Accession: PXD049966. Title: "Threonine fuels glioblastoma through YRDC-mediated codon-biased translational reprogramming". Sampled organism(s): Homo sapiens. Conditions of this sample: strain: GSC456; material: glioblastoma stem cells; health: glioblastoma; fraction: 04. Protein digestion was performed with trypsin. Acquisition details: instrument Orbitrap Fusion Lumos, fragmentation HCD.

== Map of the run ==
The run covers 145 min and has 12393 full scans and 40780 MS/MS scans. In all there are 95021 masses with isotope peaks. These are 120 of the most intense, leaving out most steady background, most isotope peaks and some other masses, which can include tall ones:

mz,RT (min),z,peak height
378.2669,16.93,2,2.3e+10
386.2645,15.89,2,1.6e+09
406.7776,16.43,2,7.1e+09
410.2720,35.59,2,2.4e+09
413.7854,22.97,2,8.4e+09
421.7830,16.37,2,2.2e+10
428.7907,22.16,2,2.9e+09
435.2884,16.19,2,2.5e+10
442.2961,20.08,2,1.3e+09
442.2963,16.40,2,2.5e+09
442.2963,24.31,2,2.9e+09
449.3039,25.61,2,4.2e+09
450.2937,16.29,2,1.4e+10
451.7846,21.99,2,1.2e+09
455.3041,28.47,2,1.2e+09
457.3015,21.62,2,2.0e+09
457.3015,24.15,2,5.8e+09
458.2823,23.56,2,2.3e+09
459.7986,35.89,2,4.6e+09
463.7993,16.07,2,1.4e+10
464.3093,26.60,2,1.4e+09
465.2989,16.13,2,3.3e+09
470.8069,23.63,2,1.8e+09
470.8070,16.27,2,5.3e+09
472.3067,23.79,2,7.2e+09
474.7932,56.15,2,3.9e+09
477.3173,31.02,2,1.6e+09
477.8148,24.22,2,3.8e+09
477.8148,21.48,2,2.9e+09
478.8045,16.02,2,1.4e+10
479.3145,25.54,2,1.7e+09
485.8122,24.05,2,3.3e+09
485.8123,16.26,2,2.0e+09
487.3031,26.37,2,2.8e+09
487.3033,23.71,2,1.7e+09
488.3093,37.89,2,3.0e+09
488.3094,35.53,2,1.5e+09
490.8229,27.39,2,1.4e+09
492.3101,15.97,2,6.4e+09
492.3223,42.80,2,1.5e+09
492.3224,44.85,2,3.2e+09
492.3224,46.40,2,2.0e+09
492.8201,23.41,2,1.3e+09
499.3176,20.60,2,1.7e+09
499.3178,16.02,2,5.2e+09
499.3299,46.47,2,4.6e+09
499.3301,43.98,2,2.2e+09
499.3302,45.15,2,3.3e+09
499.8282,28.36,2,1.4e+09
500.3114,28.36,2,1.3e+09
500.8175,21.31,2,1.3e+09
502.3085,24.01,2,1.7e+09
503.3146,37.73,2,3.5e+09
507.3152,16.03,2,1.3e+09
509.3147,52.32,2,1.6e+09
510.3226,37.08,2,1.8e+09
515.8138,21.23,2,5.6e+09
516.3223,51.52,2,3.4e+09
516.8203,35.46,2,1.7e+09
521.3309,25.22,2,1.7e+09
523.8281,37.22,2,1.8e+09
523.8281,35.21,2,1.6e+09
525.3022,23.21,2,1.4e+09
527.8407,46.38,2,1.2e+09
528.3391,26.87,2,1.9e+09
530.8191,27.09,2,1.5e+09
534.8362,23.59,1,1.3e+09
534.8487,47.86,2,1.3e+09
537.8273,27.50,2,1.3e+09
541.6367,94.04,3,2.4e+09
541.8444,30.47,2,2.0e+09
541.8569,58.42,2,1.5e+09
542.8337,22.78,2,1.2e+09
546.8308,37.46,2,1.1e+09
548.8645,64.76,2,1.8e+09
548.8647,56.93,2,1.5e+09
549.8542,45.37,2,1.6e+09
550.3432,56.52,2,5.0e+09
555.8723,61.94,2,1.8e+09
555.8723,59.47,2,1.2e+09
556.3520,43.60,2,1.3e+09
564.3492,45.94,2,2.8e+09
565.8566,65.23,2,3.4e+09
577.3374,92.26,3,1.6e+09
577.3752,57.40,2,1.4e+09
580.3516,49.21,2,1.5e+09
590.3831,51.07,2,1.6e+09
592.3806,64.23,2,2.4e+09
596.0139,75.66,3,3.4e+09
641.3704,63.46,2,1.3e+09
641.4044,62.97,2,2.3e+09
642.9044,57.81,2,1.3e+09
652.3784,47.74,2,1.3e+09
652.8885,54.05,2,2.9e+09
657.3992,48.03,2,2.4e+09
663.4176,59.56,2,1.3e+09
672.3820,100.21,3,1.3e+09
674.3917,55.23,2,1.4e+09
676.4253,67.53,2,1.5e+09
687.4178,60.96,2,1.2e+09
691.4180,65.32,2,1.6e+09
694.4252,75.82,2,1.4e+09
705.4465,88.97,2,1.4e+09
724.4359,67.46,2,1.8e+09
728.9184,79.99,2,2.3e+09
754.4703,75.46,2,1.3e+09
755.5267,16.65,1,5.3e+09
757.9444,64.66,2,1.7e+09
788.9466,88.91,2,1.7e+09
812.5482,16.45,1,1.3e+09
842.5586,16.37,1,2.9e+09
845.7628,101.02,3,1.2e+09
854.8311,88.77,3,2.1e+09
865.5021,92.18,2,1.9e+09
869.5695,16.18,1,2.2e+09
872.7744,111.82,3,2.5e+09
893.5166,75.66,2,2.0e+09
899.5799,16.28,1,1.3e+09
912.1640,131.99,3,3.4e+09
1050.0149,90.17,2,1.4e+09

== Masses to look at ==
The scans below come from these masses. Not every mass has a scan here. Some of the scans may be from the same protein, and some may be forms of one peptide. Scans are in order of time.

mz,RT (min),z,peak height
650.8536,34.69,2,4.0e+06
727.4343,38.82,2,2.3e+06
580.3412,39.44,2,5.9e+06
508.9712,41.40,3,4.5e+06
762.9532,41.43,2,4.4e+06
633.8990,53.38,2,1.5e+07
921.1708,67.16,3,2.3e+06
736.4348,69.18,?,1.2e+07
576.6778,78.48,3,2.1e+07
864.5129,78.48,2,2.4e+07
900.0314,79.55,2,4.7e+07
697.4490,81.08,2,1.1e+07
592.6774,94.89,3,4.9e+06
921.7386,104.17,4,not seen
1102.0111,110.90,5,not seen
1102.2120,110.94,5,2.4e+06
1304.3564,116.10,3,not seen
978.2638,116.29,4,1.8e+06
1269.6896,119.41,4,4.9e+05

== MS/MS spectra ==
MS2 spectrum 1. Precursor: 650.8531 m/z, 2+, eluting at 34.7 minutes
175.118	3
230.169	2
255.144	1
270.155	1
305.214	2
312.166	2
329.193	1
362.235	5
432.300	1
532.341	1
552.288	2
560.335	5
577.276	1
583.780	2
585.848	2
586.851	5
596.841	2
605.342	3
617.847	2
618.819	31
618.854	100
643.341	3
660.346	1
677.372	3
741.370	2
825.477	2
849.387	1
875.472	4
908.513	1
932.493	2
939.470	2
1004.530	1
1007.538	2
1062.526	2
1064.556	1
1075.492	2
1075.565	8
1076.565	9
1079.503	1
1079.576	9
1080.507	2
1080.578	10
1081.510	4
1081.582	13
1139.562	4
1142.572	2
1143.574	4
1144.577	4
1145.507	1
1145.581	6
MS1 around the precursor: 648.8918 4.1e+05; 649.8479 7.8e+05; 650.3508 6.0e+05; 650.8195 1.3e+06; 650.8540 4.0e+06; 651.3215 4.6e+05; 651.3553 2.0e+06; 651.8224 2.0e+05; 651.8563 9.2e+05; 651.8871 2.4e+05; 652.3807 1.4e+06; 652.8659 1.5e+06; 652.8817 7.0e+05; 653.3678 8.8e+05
Rank 1: (+304.21)-GPTPPAM(+15.99)GPR
Probability correct: 90%
From: MAP7 domain-containing protein 1 (MAP7D1, Q3KQU3)
Explained peaks: y1 = 175.118, y3 = 329.193, y7 = 741.370, y9 = 939.470, b1 = 362.235, b3 = 560.335, b6 = 825.477, y2-NH3 = 255.144, y3-NH3 = 312.166, y7-CH4SO = 677.372, y9-CH4SO = 875.472, b7-CH4SO = 908.513, a3 = 532.341, p-CH4SO 2+ = 618.854, tag ion = 305.214

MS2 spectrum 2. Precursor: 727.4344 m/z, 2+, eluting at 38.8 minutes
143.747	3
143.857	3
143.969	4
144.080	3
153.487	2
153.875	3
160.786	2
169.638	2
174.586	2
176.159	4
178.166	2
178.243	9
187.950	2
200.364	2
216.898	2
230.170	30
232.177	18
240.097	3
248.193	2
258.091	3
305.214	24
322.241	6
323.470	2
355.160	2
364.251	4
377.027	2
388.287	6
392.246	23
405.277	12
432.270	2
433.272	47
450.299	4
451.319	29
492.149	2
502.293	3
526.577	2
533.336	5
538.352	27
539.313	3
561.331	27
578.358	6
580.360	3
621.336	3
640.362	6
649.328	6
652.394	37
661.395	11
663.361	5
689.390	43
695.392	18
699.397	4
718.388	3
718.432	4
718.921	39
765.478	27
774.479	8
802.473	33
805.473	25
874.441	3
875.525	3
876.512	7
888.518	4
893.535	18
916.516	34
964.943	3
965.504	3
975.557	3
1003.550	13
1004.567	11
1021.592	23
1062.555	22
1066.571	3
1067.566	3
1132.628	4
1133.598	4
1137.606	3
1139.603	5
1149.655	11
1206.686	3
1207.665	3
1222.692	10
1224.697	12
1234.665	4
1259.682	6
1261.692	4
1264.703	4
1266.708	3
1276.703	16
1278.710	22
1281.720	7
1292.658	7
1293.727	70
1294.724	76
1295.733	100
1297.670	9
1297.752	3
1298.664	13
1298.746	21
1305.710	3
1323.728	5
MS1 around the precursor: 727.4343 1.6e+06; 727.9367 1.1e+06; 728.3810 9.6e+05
Rank 1: (+304.21)-QQQLNSK(+304.21)
Probability correct: 99%
From: STE20-like serine/threonine-protein kinase (SLK, Q9H2G2)
Explained peaks: y1 = 451.319, y2 = 538.352, y3 = 652.394, y4 = 765.478, y5 = 893.535, y6 = 1021.592, b1 = 433.272, b2 = 561.331, b3 = 689.390, b4 = 802.473, b5 = 916.516, b6 = 1003.550, y5-H2O = 875.525, y5-NH3 = 876.512, y6-NH3 = 1004.567, y6-H2O 2+ = 502.293, a1 = 405.277, a2 = 533.336, a3 = 661.395, a4 = 774.479, a5 = 888.518, a6 = 975.557, p-H2O 2+ = 718.432, p-NH3 2+ = 718.921, tag ion = 305.214

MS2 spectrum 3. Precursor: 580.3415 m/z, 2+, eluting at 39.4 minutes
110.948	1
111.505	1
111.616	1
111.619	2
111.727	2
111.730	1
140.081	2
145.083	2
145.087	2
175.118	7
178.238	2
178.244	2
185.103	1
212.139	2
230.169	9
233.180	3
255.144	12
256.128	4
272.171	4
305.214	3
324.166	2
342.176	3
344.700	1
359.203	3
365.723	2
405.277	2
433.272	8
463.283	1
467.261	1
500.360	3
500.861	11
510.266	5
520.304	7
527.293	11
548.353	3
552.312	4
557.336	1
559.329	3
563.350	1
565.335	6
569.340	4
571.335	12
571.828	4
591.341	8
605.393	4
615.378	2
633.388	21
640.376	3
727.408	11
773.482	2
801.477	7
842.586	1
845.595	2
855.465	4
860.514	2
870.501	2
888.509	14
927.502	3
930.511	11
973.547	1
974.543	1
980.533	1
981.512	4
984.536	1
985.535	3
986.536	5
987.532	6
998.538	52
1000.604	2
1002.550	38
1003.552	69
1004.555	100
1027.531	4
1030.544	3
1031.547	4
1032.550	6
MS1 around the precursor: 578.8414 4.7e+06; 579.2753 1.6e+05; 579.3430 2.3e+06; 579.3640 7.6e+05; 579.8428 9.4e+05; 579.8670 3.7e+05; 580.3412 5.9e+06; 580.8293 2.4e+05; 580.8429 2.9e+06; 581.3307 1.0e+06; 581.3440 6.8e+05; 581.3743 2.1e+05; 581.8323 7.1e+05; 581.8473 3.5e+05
Rank 1: (+304.21)-QSLPASPR
Probability correct: 99%
From: MAP7 domain-containing protein 1 (MAP7D1, Q3KQU3)
Explained peaks: y1 = 175.118, y2 = 272.171, y3 = 359.203, y5 = 527.293, y6 = 640.376, y7 = 727.408, b1 = 433.272, b2 = 520.304, b3 = 633.388, b5 = 801.477, b6 = 888.509, y2-NH3 = 255.144, y3-NH3 = 342.176, y5-NH3 = 510.266, b3-H2O = 615.378, b6-H2O = 870.501, a1 = 405.277, a3 = 605.393, a5 = 773.482, a6 = 860.514, p-H2O 2+ = 571.335, p-NH3 2+ = 571.828, int PAS = 256.128, tag ion = 305.214

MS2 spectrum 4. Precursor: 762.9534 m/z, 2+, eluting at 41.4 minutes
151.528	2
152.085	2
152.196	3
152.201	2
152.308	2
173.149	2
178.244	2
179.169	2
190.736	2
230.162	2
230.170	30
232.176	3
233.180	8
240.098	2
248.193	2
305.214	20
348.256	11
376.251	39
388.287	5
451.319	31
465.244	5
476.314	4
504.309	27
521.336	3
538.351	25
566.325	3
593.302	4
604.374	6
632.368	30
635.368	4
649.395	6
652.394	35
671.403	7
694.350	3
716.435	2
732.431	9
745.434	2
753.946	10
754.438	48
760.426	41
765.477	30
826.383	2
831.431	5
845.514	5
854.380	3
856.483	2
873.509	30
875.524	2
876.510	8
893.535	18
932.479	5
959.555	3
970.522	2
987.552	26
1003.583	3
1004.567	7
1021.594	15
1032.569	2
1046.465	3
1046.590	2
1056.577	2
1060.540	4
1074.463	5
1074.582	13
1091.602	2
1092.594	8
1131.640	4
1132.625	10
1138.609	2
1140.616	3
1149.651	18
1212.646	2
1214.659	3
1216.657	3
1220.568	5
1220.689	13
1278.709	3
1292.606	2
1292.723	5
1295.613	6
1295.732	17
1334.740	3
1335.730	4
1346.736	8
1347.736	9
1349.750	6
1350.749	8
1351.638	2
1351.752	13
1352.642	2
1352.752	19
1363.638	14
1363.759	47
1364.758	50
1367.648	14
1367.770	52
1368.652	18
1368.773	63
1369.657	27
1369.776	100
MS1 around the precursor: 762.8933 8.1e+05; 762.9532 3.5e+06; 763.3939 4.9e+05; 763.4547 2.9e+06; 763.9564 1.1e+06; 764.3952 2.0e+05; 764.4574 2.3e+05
Against scan 2, the neutral mass is about 71.04 Da heavier. Shared peaks include that scan's y1, y2, y3, y4, y5 and y6. Shifted by that mass: that scan's b1 to 504.309 (b2 here), b2 to 632.368 (b3 here), b3 to 760.426 (b4 here), b4 to 873.509 (b5 here), b5 to 987.552 (b6 here).
Rank 1: (+304.21)-AQQQLNSK(+304.21)
Probability correct: 99%
From: STE20-like serine/threonine-protein kinase (SLK, Q9H2G2)
Explained peaks: y1 = 451.319, y2 = 538.351, y3 = 652.394, y4 = 765.477, y5 = 893.535, y6 = 1021.594, y7 = 1149.651, b1 = 376.251, b2 = 504.309, b3 = 632.368, b4 = 760.426, b5 = 873.509, b6 = 987.552, b7 = 1074.582, y3-NH3 = 635.368, y5-H2O = 875.524, y5-NH3 = 876.510, y6-H2O = 1003.583, y6-NH3 = 1004.567, y7-H2O = 1131.640, y7-NH3 = 1132.625, y7-H2O 2+ = 566.325, b5-NH3 = 856.483, b6-NH3 = 970.522, b7-H2O = 1056.577, a1 = 348.256, a2 = 476.314, a3 = 604.374, a4 = 732.431, a5 = 845.514, a6 = 959.555, a7 = 1046.590, p-H2O 2+ = 753.946, p-NH3 2+ = 754.438, tag ion = 305.214
Probable co-eluting peptide: (+304.21)-C(+57.02)QTC(+57.02)GYK(+304.21) [z=2] - b2 = 593.302, y3 = 671.403, b3 = 694.350, y4 = 831.431, b4 = 854.380, y5 = 932.479, y6 = 1060.540, b6 = 1074.463

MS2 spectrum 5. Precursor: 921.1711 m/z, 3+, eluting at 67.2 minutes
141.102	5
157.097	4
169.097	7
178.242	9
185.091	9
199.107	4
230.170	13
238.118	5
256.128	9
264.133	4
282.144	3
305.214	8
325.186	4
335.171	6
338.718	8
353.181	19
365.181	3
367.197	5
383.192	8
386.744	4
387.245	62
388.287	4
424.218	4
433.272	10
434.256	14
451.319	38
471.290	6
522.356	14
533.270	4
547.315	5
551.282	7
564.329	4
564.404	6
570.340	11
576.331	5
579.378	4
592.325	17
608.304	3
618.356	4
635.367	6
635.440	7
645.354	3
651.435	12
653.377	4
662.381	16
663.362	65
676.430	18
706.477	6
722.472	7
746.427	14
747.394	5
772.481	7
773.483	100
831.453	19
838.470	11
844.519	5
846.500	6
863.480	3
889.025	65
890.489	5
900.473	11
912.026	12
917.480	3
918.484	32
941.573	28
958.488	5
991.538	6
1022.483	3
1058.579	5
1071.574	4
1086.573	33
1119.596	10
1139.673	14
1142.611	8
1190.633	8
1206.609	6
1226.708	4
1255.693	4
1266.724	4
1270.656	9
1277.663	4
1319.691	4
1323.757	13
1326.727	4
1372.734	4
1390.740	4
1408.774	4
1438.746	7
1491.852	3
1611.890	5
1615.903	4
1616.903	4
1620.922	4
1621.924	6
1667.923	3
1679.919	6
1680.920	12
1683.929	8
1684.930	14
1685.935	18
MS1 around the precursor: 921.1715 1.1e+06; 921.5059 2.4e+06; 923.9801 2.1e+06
Rank 1: (+304.21)-ESAAPASPAPSPAPSPTPAPPQK(+304.21)
Probability correct: 99%
From: MAP7 domain-containing protein 1 (MAP7D1, Q3KQU3)
Explained peaks: y1 = 451.319, y2 = 579.378, y3 = 676.430, y3 2+ = 338.718, y4 = 773.483, y4 2+ = 387.245, y5 = 844.519, y6 = 941.573, y6 2+ = 471.290, y8 = 1139.673, y8 2+ = 570.340, y9 = 1226.708, y10 = 1323.757, y10 2+ = 662.381, y12 = 1491.852, y12 2+ = 746.427, y14 2+ = 838.470, b1 = 434.256, b3 = 592.325, b4 = 663.362, b6 = 831.453, b7 = 918.484, b9 = 1086.573, b11 = 1270.656, b13 = 1438.746, y10-H2O 2+ = 653.377, b4-H2O = 645.354, b7-H2O = 900.473, a3 = 564.329, a4 = 635.367, a7 = 890.489, a9 = 1058.579, int AP-CO = 141.102, int SP-CO = 157.097, int AP = 169.097, int SP = 185.091, int PT = 199.107, int PAS-H2O = 238.118, int PAS = 256.128, int PSP-H2O = 264.133, int PSP = 282.144, int PASP = 353.181, int PTPA = 367.197, int PSPT = 383.192, int PASPA = 424.218, int PAPSPT = 551.282, tag ion = 305.214

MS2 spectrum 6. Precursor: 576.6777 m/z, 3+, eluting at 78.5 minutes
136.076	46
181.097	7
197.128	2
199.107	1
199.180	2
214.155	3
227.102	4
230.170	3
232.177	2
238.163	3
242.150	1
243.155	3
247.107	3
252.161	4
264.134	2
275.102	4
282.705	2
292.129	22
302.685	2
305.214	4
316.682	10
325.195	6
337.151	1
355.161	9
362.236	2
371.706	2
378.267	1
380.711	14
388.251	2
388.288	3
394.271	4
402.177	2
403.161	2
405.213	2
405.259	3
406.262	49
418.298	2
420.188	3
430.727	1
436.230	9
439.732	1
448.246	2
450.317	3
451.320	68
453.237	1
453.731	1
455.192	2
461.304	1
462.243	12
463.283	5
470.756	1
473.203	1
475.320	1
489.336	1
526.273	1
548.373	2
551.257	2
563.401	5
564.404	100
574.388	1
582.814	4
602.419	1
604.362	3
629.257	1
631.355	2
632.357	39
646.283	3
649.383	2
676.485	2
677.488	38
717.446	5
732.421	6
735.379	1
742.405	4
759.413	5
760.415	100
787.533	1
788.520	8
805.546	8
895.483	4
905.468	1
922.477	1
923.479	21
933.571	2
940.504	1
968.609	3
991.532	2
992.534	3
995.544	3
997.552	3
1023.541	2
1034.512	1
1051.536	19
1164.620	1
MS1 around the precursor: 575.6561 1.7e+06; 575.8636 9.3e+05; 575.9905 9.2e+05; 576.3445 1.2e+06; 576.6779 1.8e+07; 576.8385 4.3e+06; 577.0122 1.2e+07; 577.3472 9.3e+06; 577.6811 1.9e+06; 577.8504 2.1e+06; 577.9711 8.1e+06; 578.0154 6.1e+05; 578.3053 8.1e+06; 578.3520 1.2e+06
Rank 1: (+304.21)-TPEQYQILK(+304.21)
Probability correct: 99%
From: Farnesyl pyrophosphate synthase (FDPS, P14324)
Explained peaks: y1 = 451.320, y2 = 564.404, y2 2+ = 282.705, y3 = 677.488, y4 = 805.546, y5 = 968.609, b1 = 406.262, b3 = 632.357, b4 = 760.415, b5 = 923.479, b6 = 1051.536, b7 = 1164.620, y4-H2O = 787.533, y4-NH3 = 788.520, b4-H2O = 742.405, b5-H2O = 905.468, b6-NH3 = 1034.512, a1 = 378.267, a2 = 475.320, a3 = 604.362, a4 = 732.421, a5 = 895.483, a6 = 1023.541, int PE-CO = 199.107, int QI-CO = 214.155, int PE = 227.102, int QI = 242.150, int QY-CO = 264.134, int QY = 292.129, int PEQ-H2O = 337.151, int PEQ = 355.161, int YQI = 405.213, int QYQ = 420.188, int PEQYQ = 646.283, imm(Y) = 136.076, tag ion = 305.214

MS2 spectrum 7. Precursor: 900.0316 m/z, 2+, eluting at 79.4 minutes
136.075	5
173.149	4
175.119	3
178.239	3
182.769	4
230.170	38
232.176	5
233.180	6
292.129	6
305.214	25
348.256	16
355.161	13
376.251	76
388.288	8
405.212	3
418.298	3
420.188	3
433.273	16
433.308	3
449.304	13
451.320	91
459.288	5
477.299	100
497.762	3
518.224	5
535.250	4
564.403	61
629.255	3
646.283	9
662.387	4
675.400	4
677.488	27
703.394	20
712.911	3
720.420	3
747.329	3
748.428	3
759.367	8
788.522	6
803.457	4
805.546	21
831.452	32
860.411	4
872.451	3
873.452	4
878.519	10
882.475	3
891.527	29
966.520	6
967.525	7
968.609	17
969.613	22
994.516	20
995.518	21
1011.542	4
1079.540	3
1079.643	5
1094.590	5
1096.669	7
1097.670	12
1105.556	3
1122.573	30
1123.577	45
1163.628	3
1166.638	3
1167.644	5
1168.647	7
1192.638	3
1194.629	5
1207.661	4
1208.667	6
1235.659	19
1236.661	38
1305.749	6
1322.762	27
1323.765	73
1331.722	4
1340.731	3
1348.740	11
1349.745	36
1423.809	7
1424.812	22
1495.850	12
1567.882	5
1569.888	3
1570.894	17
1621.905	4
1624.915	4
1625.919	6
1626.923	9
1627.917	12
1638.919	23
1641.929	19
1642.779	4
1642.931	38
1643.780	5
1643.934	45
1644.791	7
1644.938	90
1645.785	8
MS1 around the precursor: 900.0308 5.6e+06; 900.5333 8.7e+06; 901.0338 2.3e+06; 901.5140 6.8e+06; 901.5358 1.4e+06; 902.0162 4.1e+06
Relative to scan 6, the neutral mass is about 71.04 Da heavier. Shared peaks include scan 6's y1, y2, y3, y4 and y5. Moved by the same mass: scan 6's b1 to 477.299 (b2 here), b3 to 703.394 (b4 here), b4 to 831.452 (b5 here), b5 to 994.516 (b6 here), b6 to 1122.573 (b7 here).
Rank 1: (+304.21)-ATPEQYQILK(+304.21)
Probability correct: 99%
From: Farnesyl pyrophosphate synthase (FDPS, P14324)
Explained peaks: y1 = 451.320, y2 = 564.403, y3 = 677.488, y4 = 805.546, y5 = 968.609, y6 = 1096.669, y8 = 1322.762, y9 = 1423.809, b1 = 376.251, b2 = 477.299, b4 = 703.394, b5 = 831.452, b6 = 994.516, b7 = 1122.573, b8 = 1235.659, b9 = 1348.740, y1-H2O = 433.308, y4-NH3 = 788.522, y6-NH3 = 1079.643, b2-H2O = 459.288, b7-NH3 = 1105.556, b9-NH3 = 1331.722, a1 = 348.256, a2 = 449.304, a4 = 675.400, a5 = 803.457, a6 = 966.520, a8 = 1207.661, int QY = 292.129, int PEQ = 355.161, int YQI = 405.212, int QYQ = 420.188, int PEQY = 518.224, int PEQYQ = 646.283, int PEQYQI = 759.367, imm(Y) = 136.075, tag ion = 305.214, a6 iso1 = 967.525, b6 iso1 = 995.518

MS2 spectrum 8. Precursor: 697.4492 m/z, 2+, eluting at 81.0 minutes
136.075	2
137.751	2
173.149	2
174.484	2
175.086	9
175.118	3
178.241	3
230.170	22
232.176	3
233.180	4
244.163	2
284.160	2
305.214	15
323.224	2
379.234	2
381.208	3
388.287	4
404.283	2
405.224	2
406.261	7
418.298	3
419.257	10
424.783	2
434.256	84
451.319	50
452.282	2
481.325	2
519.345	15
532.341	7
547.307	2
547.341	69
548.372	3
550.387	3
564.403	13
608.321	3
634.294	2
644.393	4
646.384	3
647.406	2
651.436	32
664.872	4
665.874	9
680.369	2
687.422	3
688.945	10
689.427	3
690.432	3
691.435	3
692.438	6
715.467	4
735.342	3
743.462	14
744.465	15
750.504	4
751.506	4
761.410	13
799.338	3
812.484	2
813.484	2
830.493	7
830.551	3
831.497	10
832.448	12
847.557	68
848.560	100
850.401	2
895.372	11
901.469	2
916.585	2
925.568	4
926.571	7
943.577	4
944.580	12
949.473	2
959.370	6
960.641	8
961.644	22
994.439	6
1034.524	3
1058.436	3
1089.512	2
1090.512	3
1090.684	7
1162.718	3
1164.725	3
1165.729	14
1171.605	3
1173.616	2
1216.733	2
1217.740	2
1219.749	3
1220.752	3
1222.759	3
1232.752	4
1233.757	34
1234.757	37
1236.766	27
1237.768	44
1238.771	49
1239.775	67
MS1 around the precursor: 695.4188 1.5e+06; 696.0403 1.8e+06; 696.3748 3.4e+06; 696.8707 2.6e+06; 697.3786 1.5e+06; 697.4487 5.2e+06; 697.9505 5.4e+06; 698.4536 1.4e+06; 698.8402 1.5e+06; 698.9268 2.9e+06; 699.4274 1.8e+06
Rank 1: (+304.21)-EIPVSIK(+304.21)
Probability correct: 99%
From: STE20-like serine/threonine-protein kinase (SLK, Q9H2G2)
Explained peaks: y1 = 451.319, y2 = 564.403, y3 = 651.436, y4 = 750.504, y5 = 847.557, y6 = 960.641, b1 = 434.256, b2 = 547.341, b3 = 644.393, b4 = 743.462, b5 = 830.493, b6 = 943.577, b5-H2O = 812.484, b6-H2O = 925.568, a1 = 406.261, a2 = 519.345, a4 = 715.467, int PVS = 284.160, tag ion = 305.214

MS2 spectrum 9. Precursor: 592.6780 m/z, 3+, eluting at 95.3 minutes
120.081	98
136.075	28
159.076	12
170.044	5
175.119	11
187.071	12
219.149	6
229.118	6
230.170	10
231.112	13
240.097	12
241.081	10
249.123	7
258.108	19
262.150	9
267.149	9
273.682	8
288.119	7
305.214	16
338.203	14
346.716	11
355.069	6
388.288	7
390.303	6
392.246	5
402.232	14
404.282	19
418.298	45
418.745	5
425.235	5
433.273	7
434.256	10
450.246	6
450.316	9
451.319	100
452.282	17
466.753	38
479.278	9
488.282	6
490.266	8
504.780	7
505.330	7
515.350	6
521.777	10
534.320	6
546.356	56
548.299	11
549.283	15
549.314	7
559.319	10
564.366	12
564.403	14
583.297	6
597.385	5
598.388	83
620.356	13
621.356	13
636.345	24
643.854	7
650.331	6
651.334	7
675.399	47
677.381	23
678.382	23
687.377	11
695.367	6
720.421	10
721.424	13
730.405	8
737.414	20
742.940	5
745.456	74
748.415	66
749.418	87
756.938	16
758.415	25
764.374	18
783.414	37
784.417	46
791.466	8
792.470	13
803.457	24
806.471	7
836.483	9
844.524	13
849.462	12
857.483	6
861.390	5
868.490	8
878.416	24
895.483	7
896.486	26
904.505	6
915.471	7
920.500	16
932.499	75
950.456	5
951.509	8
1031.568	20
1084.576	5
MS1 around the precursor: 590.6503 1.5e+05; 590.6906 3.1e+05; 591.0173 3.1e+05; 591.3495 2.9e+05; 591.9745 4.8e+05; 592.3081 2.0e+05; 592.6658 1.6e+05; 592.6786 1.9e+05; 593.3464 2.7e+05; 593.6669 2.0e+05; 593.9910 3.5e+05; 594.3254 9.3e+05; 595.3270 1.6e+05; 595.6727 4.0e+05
Rank 1: (+304.21)-LQEQEVFFK(+304.21)
Probability correct: 99%
From: STE20-like serine/threonine-protein kinase (SLK, Q9H2G2)
Explained peaks: y1 = 451.319, y2 = 598.388, y3 = 745.456, y4 = 844.524, b1 = 418.298, b2 = 546.356, b3 = 675.399, b4 = 803.457, b5 = 932.499, b6 = 1031.568, b5-NH3 = 915.471, a1 = 390.303, a5 = 904.505, imm(F) = 120.081, tag ion = 305.214

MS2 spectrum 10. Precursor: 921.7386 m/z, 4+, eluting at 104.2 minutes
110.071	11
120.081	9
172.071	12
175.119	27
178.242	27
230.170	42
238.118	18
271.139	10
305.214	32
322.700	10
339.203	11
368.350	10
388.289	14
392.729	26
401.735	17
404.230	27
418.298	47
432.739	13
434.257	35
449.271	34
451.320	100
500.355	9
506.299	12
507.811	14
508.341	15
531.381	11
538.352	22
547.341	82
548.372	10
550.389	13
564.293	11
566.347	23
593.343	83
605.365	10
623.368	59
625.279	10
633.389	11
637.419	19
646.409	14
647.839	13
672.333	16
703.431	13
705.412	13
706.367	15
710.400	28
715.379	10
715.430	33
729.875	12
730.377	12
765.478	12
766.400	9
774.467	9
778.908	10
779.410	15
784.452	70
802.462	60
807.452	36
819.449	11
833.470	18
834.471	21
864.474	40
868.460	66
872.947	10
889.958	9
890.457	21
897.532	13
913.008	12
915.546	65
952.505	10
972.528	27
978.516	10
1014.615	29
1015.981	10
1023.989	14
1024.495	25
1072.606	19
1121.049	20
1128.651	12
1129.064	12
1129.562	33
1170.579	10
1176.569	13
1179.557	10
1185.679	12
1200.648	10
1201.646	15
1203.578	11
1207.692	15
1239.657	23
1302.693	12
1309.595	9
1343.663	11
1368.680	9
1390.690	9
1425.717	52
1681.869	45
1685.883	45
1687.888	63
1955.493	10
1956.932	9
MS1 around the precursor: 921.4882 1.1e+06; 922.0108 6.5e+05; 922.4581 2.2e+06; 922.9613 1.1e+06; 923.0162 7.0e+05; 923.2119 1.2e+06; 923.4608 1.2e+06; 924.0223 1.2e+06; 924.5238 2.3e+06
Rank 1: (+304.21)-ELPASLVNGLQPLPAHQENGFSTNGPSGDK(+304.21) at M+1
Probability correct: 98%
From: MAP7 domain-containing protein 1 (MAP7D1, Q3KQU3)
Explained peaks: y1 = 451.320, y2 = 566.347, y3 = 623.368, y4 = 710.400, y5 = 807.452, y5 2+ = 404.230, y6 = 864.474, y6 2+ = 432.739, y7 = 978.516, y17 2+ = 1023.989, y19 2+ = 1129.064, b1 = 434.257, b2 = 547.341, b4 = 715.430, b5 = 802.462, b6 = 915.546, b7 = 1014.615, b8 = 1128.651, b9 = 1185.679, b22 2+ = 1302.693, b5-H2O = 784.452, b6-H2O = 897.532, a5 = 774.467, int VNG = 271.139, int LQP = 339.203, imm(H) = 110.071, imm(F) = 120.081, tag ion = 305.214, y17 2+ iso1 = 1024.495, y19 2+ iso1 = 1129.562

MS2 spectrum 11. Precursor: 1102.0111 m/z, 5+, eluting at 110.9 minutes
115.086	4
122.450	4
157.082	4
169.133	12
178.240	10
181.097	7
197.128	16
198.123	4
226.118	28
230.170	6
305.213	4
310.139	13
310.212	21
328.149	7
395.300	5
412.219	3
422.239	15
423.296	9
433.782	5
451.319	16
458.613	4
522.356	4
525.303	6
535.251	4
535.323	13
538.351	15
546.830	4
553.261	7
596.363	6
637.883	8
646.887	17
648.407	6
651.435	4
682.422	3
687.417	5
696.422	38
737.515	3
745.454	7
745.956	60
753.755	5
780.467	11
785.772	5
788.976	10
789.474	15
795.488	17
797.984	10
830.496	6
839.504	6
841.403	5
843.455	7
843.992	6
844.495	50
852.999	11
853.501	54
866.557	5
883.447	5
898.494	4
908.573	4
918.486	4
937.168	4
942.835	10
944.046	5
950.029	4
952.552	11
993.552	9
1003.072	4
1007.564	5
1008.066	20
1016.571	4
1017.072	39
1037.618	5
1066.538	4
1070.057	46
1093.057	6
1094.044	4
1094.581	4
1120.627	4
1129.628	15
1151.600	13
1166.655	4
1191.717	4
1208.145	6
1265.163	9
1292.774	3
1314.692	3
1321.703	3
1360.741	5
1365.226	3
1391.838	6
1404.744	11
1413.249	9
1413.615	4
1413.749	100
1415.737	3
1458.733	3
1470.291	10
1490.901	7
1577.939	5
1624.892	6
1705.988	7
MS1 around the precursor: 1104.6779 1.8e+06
Rank 1: (+304.21)-K(+304.21)EPEVTVVSQPTEPQPVLIPSININSDSGENK(+304.21)EEIGSLSK(+304.21)
Probability correct: 99%
From: STE20-like serine/threonine-protein kinase (SLK, Q9H2G2)
Explained peaks: y1 = 451.319, y2 = 538.351, y3 = 651.435, y5 = 795.488, y6 = 908.573, y7 = 1037.618, y8 = 1166.655, y12 2+ = 950.029, y13 2+ = 993.552, y15 2+ = 1094.581, y16 2+ = 1151.600, y17 2+ = 1208.145, y18 2+ = 1265.163, y19 2+ = 1321.703, y20 2+ = 1365.226, y21 2+ = 1413.749, y21 3+ = 942.835, y22 2+ = 1470.291, y25 2+ = 1624.892, b1 = 737.515, b2 = 866.557, b2 2+ = 433.782, b4 2+ = 546.830, b5 = 1191.717, b5 2+ = 596.363, b6 = 1292.774, b6 2+ = 646.887, b7 = 1391.838, b7 2+ = 696.422, b8 = 1490.901, b8 2+ = 745.956, b9 = 1577.939, b9 2+ = 789.474, b10 = 1705.988, b10 2+ = 853.501, b12 2+ = 952.552, b13 2+ = 1017.072, b15 2+ = 1129.628, y21-H2O 2+ = 1404.744, b6-H2O 2+ = 637.883, b7-H2O 2+ = 687.417, b9-H2O 2+ = 780.467, b10-H2O 2+ = 844.495, b12-NH3 2+ = 944.046, b13-H2O 2+ = 1008.066, b15-H2O 2+ = 1120.627, int PV-CO = 169.133, int PV = 197.128, int QP-CO = 198.123, int QP = 226.118, int PTE-H2O = 310.139, int PVL = 310.212, int PTE = 328.149, int VSQP = 412.219, int PQPV = 422.239, int PVLI = 423.296, int PSINI = 525.303, int PQPVL = 535.323, int PTEPQ = 553.261, int PQPVLI = 648.407, tag ion = 305.213

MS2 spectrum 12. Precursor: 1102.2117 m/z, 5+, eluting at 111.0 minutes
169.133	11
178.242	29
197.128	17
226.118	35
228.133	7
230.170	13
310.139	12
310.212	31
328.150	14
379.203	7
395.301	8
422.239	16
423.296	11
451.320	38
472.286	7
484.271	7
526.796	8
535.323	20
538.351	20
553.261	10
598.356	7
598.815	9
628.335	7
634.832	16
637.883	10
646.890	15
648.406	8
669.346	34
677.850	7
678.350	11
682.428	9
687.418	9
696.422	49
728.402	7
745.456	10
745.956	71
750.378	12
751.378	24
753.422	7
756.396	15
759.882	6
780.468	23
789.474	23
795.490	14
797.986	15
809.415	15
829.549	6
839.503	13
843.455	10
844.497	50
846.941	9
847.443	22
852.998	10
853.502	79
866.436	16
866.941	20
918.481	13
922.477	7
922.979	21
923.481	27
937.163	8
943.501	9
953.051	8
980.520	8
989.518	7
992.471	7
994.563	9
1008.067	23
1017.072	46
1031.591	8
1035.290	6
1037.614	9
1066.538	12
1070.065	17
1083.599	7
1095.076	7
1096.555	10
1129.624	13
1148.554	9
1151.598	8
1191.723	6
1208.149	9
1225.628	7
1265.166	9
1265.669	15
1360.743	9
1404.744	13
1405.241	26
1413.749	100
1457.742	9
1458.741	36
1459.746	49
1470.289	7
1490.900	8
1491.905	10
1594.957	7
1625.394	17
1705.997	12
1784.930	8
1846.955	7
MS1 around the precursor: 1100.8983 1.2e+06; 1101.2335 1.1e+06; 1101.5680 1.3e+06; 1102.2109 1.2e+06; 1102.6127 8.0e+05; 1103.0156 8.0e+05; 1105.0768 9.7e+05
Rank 1: (+304.21)-K(+304.21)EPEVTVVSQPTEPQPVLIPSININSDSGENK(+304.21)EEIGSLSK(+304.21) at M+1
Probability correct: 90%
From: STE20-like serine/threonine-protein kinase (SLK, Q9H2G2)
Explained peaks: y1 = 451.320, y2 = 538.351, y5 = 795.490, y7 = 1037.614, y16 2+ = 1151.598, y17 2+ = 1208.149, y18 2+ = 1265.166, y21 2+ = 1413.749, y22 2+ = 1470.289, y25 3+ = 1083.599, b5 = 1191.723, b6 2+ = 646.890, b7 2+ = 696.422, b8 = 1490.900, b8 2+ = 745.956, b9 2+ = 789.474, b10 = 1705.997, b10 2+ = 853.502, b13 2+ = 1017.072, b15 2+ = 1129.624, y21-H2O 2+ = 1404.744, y21-NH3 2+ = 1405.241, b6-H2O 2+ = 637.883, b7-H2O 2+ = 687.418, b9-H2O 2+ = 780.468, b10-H2O 2+ = 844.497, b13-H2O 2+ = 1008.067, int PV-CO = 169.133, int PV = 197.128, int QP = 226.118, int IN = 228.133, int PTE-H2O = 310.139, int PVL = 310.212, int PTE = 328.150, int PQPV = 422.239, int PVLI = 423.296, int PQPVL = 535.323, int PTEPQ = 553.261, int PQPVLI = 648.406, y18 2+ iso1 = 1265.669, b8 iso1 = 1491.905

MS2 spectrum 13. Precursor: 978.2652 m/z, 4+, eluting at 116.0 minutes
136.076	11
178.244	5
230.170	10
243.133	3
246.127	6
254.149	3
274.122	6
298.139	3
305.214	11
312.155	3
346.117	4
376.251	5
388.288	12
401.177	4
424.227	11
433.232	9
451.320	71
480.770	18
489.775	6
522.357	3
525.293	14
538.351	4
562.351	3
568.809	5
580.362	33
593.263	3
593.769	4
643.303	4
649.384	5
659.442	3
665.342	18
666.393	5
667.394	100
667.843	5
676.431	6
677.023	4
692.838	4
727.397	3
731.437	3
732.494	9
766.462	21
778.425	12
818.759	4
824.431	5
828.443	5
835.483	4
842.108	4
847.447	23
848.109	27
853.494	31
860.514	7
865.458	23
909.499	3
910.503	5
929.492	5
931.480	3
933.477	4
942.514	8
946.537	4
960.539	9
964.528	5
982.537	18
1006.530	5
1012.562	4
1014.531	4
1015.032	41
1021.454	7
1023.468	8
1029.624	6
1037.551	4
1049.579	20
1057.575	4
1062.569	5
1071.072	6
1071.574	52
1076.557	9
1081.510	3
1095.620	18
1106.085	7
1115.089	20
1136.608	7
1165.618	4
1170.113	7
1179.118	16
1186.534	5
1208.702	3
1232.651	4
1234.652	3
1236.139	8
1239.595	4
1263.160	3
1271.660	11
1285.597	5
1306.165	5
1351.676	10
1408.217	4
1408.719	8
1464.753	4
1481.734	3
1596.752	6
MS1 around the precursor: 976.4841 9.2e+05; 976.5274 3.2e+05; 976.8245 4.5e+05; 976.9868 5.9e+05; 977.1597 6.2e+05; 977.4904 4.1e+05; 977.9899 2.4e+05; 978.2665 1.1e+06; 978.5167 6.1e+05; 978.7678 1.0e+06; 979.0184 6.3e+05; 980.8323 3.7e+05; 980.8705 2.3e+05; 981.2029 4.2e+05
Rank 1: (+304.21)-ASSDLSIASSEEDK(+304.21)LSQNAC(+57.02)ILESVSEK(+304.21)
Probability correct: 99%
From: STE20-like serine/threonine-protein kinase (SLK, Q9H2G2)
Explained peaks: y1 = 451.320, y2 = 580.362, y3 = 667.394, y4 = 766.462, y5 = 853.494, y6 = 982.537, y7 = 1095.620, y8 = 1208.702, b1 = 376.251, b4 = 665.342, b5 = 778.425, b6 = 865.458, b8 = 1049.579, b9 = 1136.608, b12 = 1481.734, b13 = 1596.752, b14 2+ = 1015.032, b15 2+ = 1071.574, b16 2+ = 1115.089, b17 2+ = 1179.118, b18 2+ = 1236.139, b19 2+ = 1271.660, b20 2+ = 1351.676, b21 2+ = 1408.217, b22 2+ = 1464.753, y2-H2O = 562.351, y3-H2O = 649.384, y5-H2O = 835.483, y6-H2O = 964.528, b6-H2O = 847.447, b7-H2O = 960.539, b15-H2O 2+ = 1062.569, b16-H2O 2+ = 1106.085, b17-H2O 2+ = 1170.113, int LE = 243.133, int C(+57.02)I-CO = 246.127, int C(+57.02)I = 274.122, int NAC(+57.02) = 346.117, int SQNA = 401.177, tag ion = 305.214, b21 2+ iso1 = 1408.719

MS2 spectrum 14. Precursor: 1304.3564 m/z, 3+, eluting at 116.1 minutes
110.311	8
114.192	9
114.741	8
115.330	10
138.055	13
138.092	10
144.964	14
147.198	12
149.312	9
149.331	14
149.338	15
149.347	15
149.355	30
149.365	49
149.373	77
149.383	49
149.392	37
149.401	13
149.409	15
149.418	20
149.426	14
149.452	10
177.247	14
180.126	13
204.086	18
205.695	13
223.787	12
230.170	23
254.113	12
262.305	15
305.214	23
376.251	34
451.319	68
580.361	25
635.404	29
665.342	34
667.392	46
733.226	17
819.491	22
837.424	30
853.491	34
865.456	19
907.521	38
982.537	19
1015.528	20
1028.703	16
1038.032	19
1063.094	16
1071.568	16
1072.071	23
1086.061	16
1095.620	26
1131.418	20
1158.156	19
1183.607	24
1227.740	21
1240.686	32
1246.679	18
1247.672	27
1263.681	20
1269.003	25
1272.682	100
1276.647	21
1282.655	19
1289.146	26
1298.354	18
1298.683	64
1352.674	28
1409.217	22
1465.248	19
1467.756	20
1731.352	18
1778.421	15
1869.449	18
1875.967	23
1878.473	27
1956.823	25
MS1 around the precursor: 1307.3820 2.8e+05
Rank 1: (+304.21)-ASSDLSIASSEEDK(+304.21)LSQNAC(+57.02)ILESVSEK(+304.21) at M+1
Probability correct: 80%
Not ruled out: (+304.21)-ASSDLSIASSEEDK(+304.21)LSQN(+0.98)AC(+57.02)ILESVSEK(+304.21) (5%)
A deamidated peptide is hard to tell from a heavier isotope of the unmodified one.
From: STE20-like serine/threonine-protein kinase (SLK, Q9H2G2)
Explained peaks, taking the likeliest candidate: y1 = 451.319, y2 = 580.361, y3 = 667.392, y5 = 853.491, y6 = 982.537, y7 = 1095.620, b1 = 376.251, b4 = 665.342, b6 = 865.456, b11 = 1352.674, b15 2+ = 1071.568, p-NH3 3+ = 1298.354, tag ion = 305.214, b15 2+ iso1 = 1072.071, p-NH3 3+ iso1 = 1298.683

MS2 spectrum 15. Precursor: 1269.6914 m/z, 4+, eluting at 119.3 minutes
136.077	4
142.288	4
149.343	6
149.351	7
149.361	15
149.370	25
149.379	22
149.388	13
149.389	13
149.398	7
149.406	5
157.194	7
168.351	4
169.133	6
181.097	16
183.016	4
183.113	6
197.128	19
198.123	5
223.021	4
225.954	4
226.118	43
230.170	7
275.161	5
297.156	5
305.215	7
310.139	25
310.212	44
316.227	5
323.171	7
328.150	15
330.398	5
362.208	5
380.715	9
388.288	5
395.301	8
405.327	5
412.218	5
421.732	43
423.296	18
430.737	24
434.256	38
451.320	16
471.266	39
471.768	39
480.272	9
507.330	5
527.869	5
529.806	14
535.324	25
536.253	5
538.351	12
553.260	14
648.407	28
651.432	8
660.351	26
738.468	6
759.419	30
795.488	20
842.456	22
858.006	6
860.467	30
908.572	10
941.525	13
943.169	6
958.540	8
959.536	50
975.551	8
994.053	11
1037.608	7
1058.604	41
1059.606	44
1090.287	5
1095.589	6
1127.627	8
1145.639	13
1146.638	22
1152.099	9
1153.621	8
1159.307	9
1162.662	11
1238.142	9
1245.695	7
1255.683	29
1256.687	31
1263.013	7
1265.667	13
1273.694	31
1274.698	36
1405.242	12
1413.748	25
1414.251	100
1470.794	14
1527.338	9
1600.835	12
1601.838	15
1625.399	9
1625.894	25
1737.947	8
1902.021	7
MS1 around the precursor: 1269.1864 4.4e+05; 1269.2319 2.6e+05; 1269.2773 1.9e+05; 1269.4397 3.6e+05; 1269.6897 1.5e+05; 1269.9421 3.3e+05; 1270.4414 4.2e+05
Rank 1: (+304.21)-EPEVTVVSQPTEPQPVLIPSININSDSGEN(+0.98)K(+304.21)EEIGSLSK(+304.21) at M+1
Probability correct: 55%
Not ruled out: (+304.21)-EPEVTVVSQPTEPQPVLIPSININ(+0.98)SDSGENK(+304.21)EEIGSLSK(+304.21) at M+1 (15%); (+304.21)-EPEVTVVSQPTEPQPVLIPSININSDSGENK(+304.21)EEIGSLSK(+304.21) at M+2 (10%)
A deamidated peptide is hard to tell from a heavier isotope of the unmodified one.
From: STE20-like serine/threonine-protein kinase (SLK, Q9H2G2)
Explained peaks, taking the likeliest candidate: y1 = 451.320, y2 = 538.351, y3 = 651.432, y4 = 738.468, y5 = 795.488, y6 = 908.572, y7 = 1037.608, y13 2+ = 994.053, y16 2+ = 1152.099, y18 2+ = 1265.667, y21 2+ = 1414.251, y21 3+ = 943.169, y22 2+ = 1470.794, y23 2+ = 1527.338, y25 2+ = 1625.399, y27 2+ = 1737.947, b1 = 434.256, b3 = 660.351, b4 = 759.419, b5 = 860.467, b6 = 959.536, b7 = 1058.604, b8 = 1145.639, b9 = 1273.694, b12 = 1600.835, y21-H2O 2+ = 1405.242, b5-H2O = 842.456, b6-H2O = 941.525, b8-H2O = 1127.627, b9-H2O = 1255.683, a9 = 1245.695, int PV-CO = 169.133, int PV = 197.128, int QP-CO = 198.123, int QP = 226.118, int PTE-H2O = 310.139, int PVL = 310.212, int PQP = 323.171, int PTE = 328.150, int VSQP = 412.218, int PVLI = 423.296, int PQPVL = 535.324, int PTEPQ = 553.260, int PQPVLI = 648.407, tag ion = 305.215, b7 iso1 = 1059.606, b8 iso1 = 1146.638, b9-H2O iso1 = 1256.687, b9 iso1 = 1274.698, b12 iso1 = 1601.838, y25 2+ iso1 = 1625.894

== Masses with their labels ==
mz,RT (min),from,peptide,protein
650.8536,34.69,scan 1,(+304.21)-GPTPPAM(+15.99)GPR,MAP7D1
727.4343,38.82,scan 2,(+304.21)-QQQLNSK(+304.21),SLK
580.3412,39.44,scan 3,(+304.21)-QSLPASPR,MAP7D1
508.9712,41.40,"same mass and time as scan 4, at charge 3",(+304.21)-AQQQLNSK(+304.21),SLK
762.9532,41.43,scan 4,(+304.21)-AQQQLNSK(+304.21),SLK
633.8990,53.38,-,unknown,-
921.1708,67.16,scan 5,(+304.21)-ESAAPASPAPSPAPSPTPAPPQK(+304.21),MAP7D1
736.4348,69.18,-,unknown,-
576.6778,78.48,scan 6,(+304.21)-TPEQYQILK(+304.21),FDPS
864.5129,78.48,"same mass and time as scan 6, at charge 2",(+304.21)-TPEQYQILK(+304.21),FDPS
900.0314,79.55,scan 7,(+304.21)-ATPEQYQILK(+304.21),FDPS
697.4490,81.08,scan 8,(+304.21)-EIPVSIK(+304.21),SLK
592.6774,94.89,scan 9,(+304.21)-LQEQEVFFK(+304.21),SLK
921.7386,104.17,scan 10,(+304.21)-ELPASLVNGLQPLPAHQENGFSTNGPSGDK(+304.21) at M+1,MAP7D1
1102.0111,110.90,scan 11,(+304.21)-K(+304.21)EPEVTVVSQPTEPQPVLIPSININSDSGENK(+304.21)EEIGSLSK(+304.21),SLK
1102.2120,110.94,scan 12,(+304.21)-K(+304.21)EPEVTVVSQPTEPQPVLIPSININSDSGENK(+304.21)EEIGSLSK(+304.21) at M+1,SLK
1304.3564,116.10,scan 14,(+304.21)-ASSDLSIASSEEDK(+304.21)LSQNAC(+57.02)ILESVSEK(+304.21) at M+1 (uncertain),SLK
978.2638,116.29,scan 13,(+304.21)-ASSDLSIASSEEDK(+304.21)LSQNAC(+57.02)ILESVSEK(+304.21),SLK
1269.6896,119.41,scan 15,(+304.21)-EPEVTVVSQPTEPQPVLIPSININSDSGEN(+0.98)K(+304.21)EEIGSLSK(+304.21) at M+1 (uncertain),SLK

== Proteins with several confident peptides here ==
- Scans 1, 3, 5 and 10: 4 peptides of MAP7 domain-containing protein 1 (MAP7D1, Q3KQU3). These scans cover residues 95-104, 441-448, 538-560 and 779-808 of its 841 residues.
- Scans 2, 4, 8, 9, 11, 12, 13, 14 and 15: 7 peptides of STE20-like serine/threonine-protein kinase (SLK, Q9H2G2). These scans cover residues 339-366, 685-731, 844-851 and 1197-1205 of its 1235 residues.
- Scans 6 and 7: 2 peptides of Farnesyl pyrophosphate synthase (FDPS, P14324). These scans cover residues 344-353 of its 419 residues.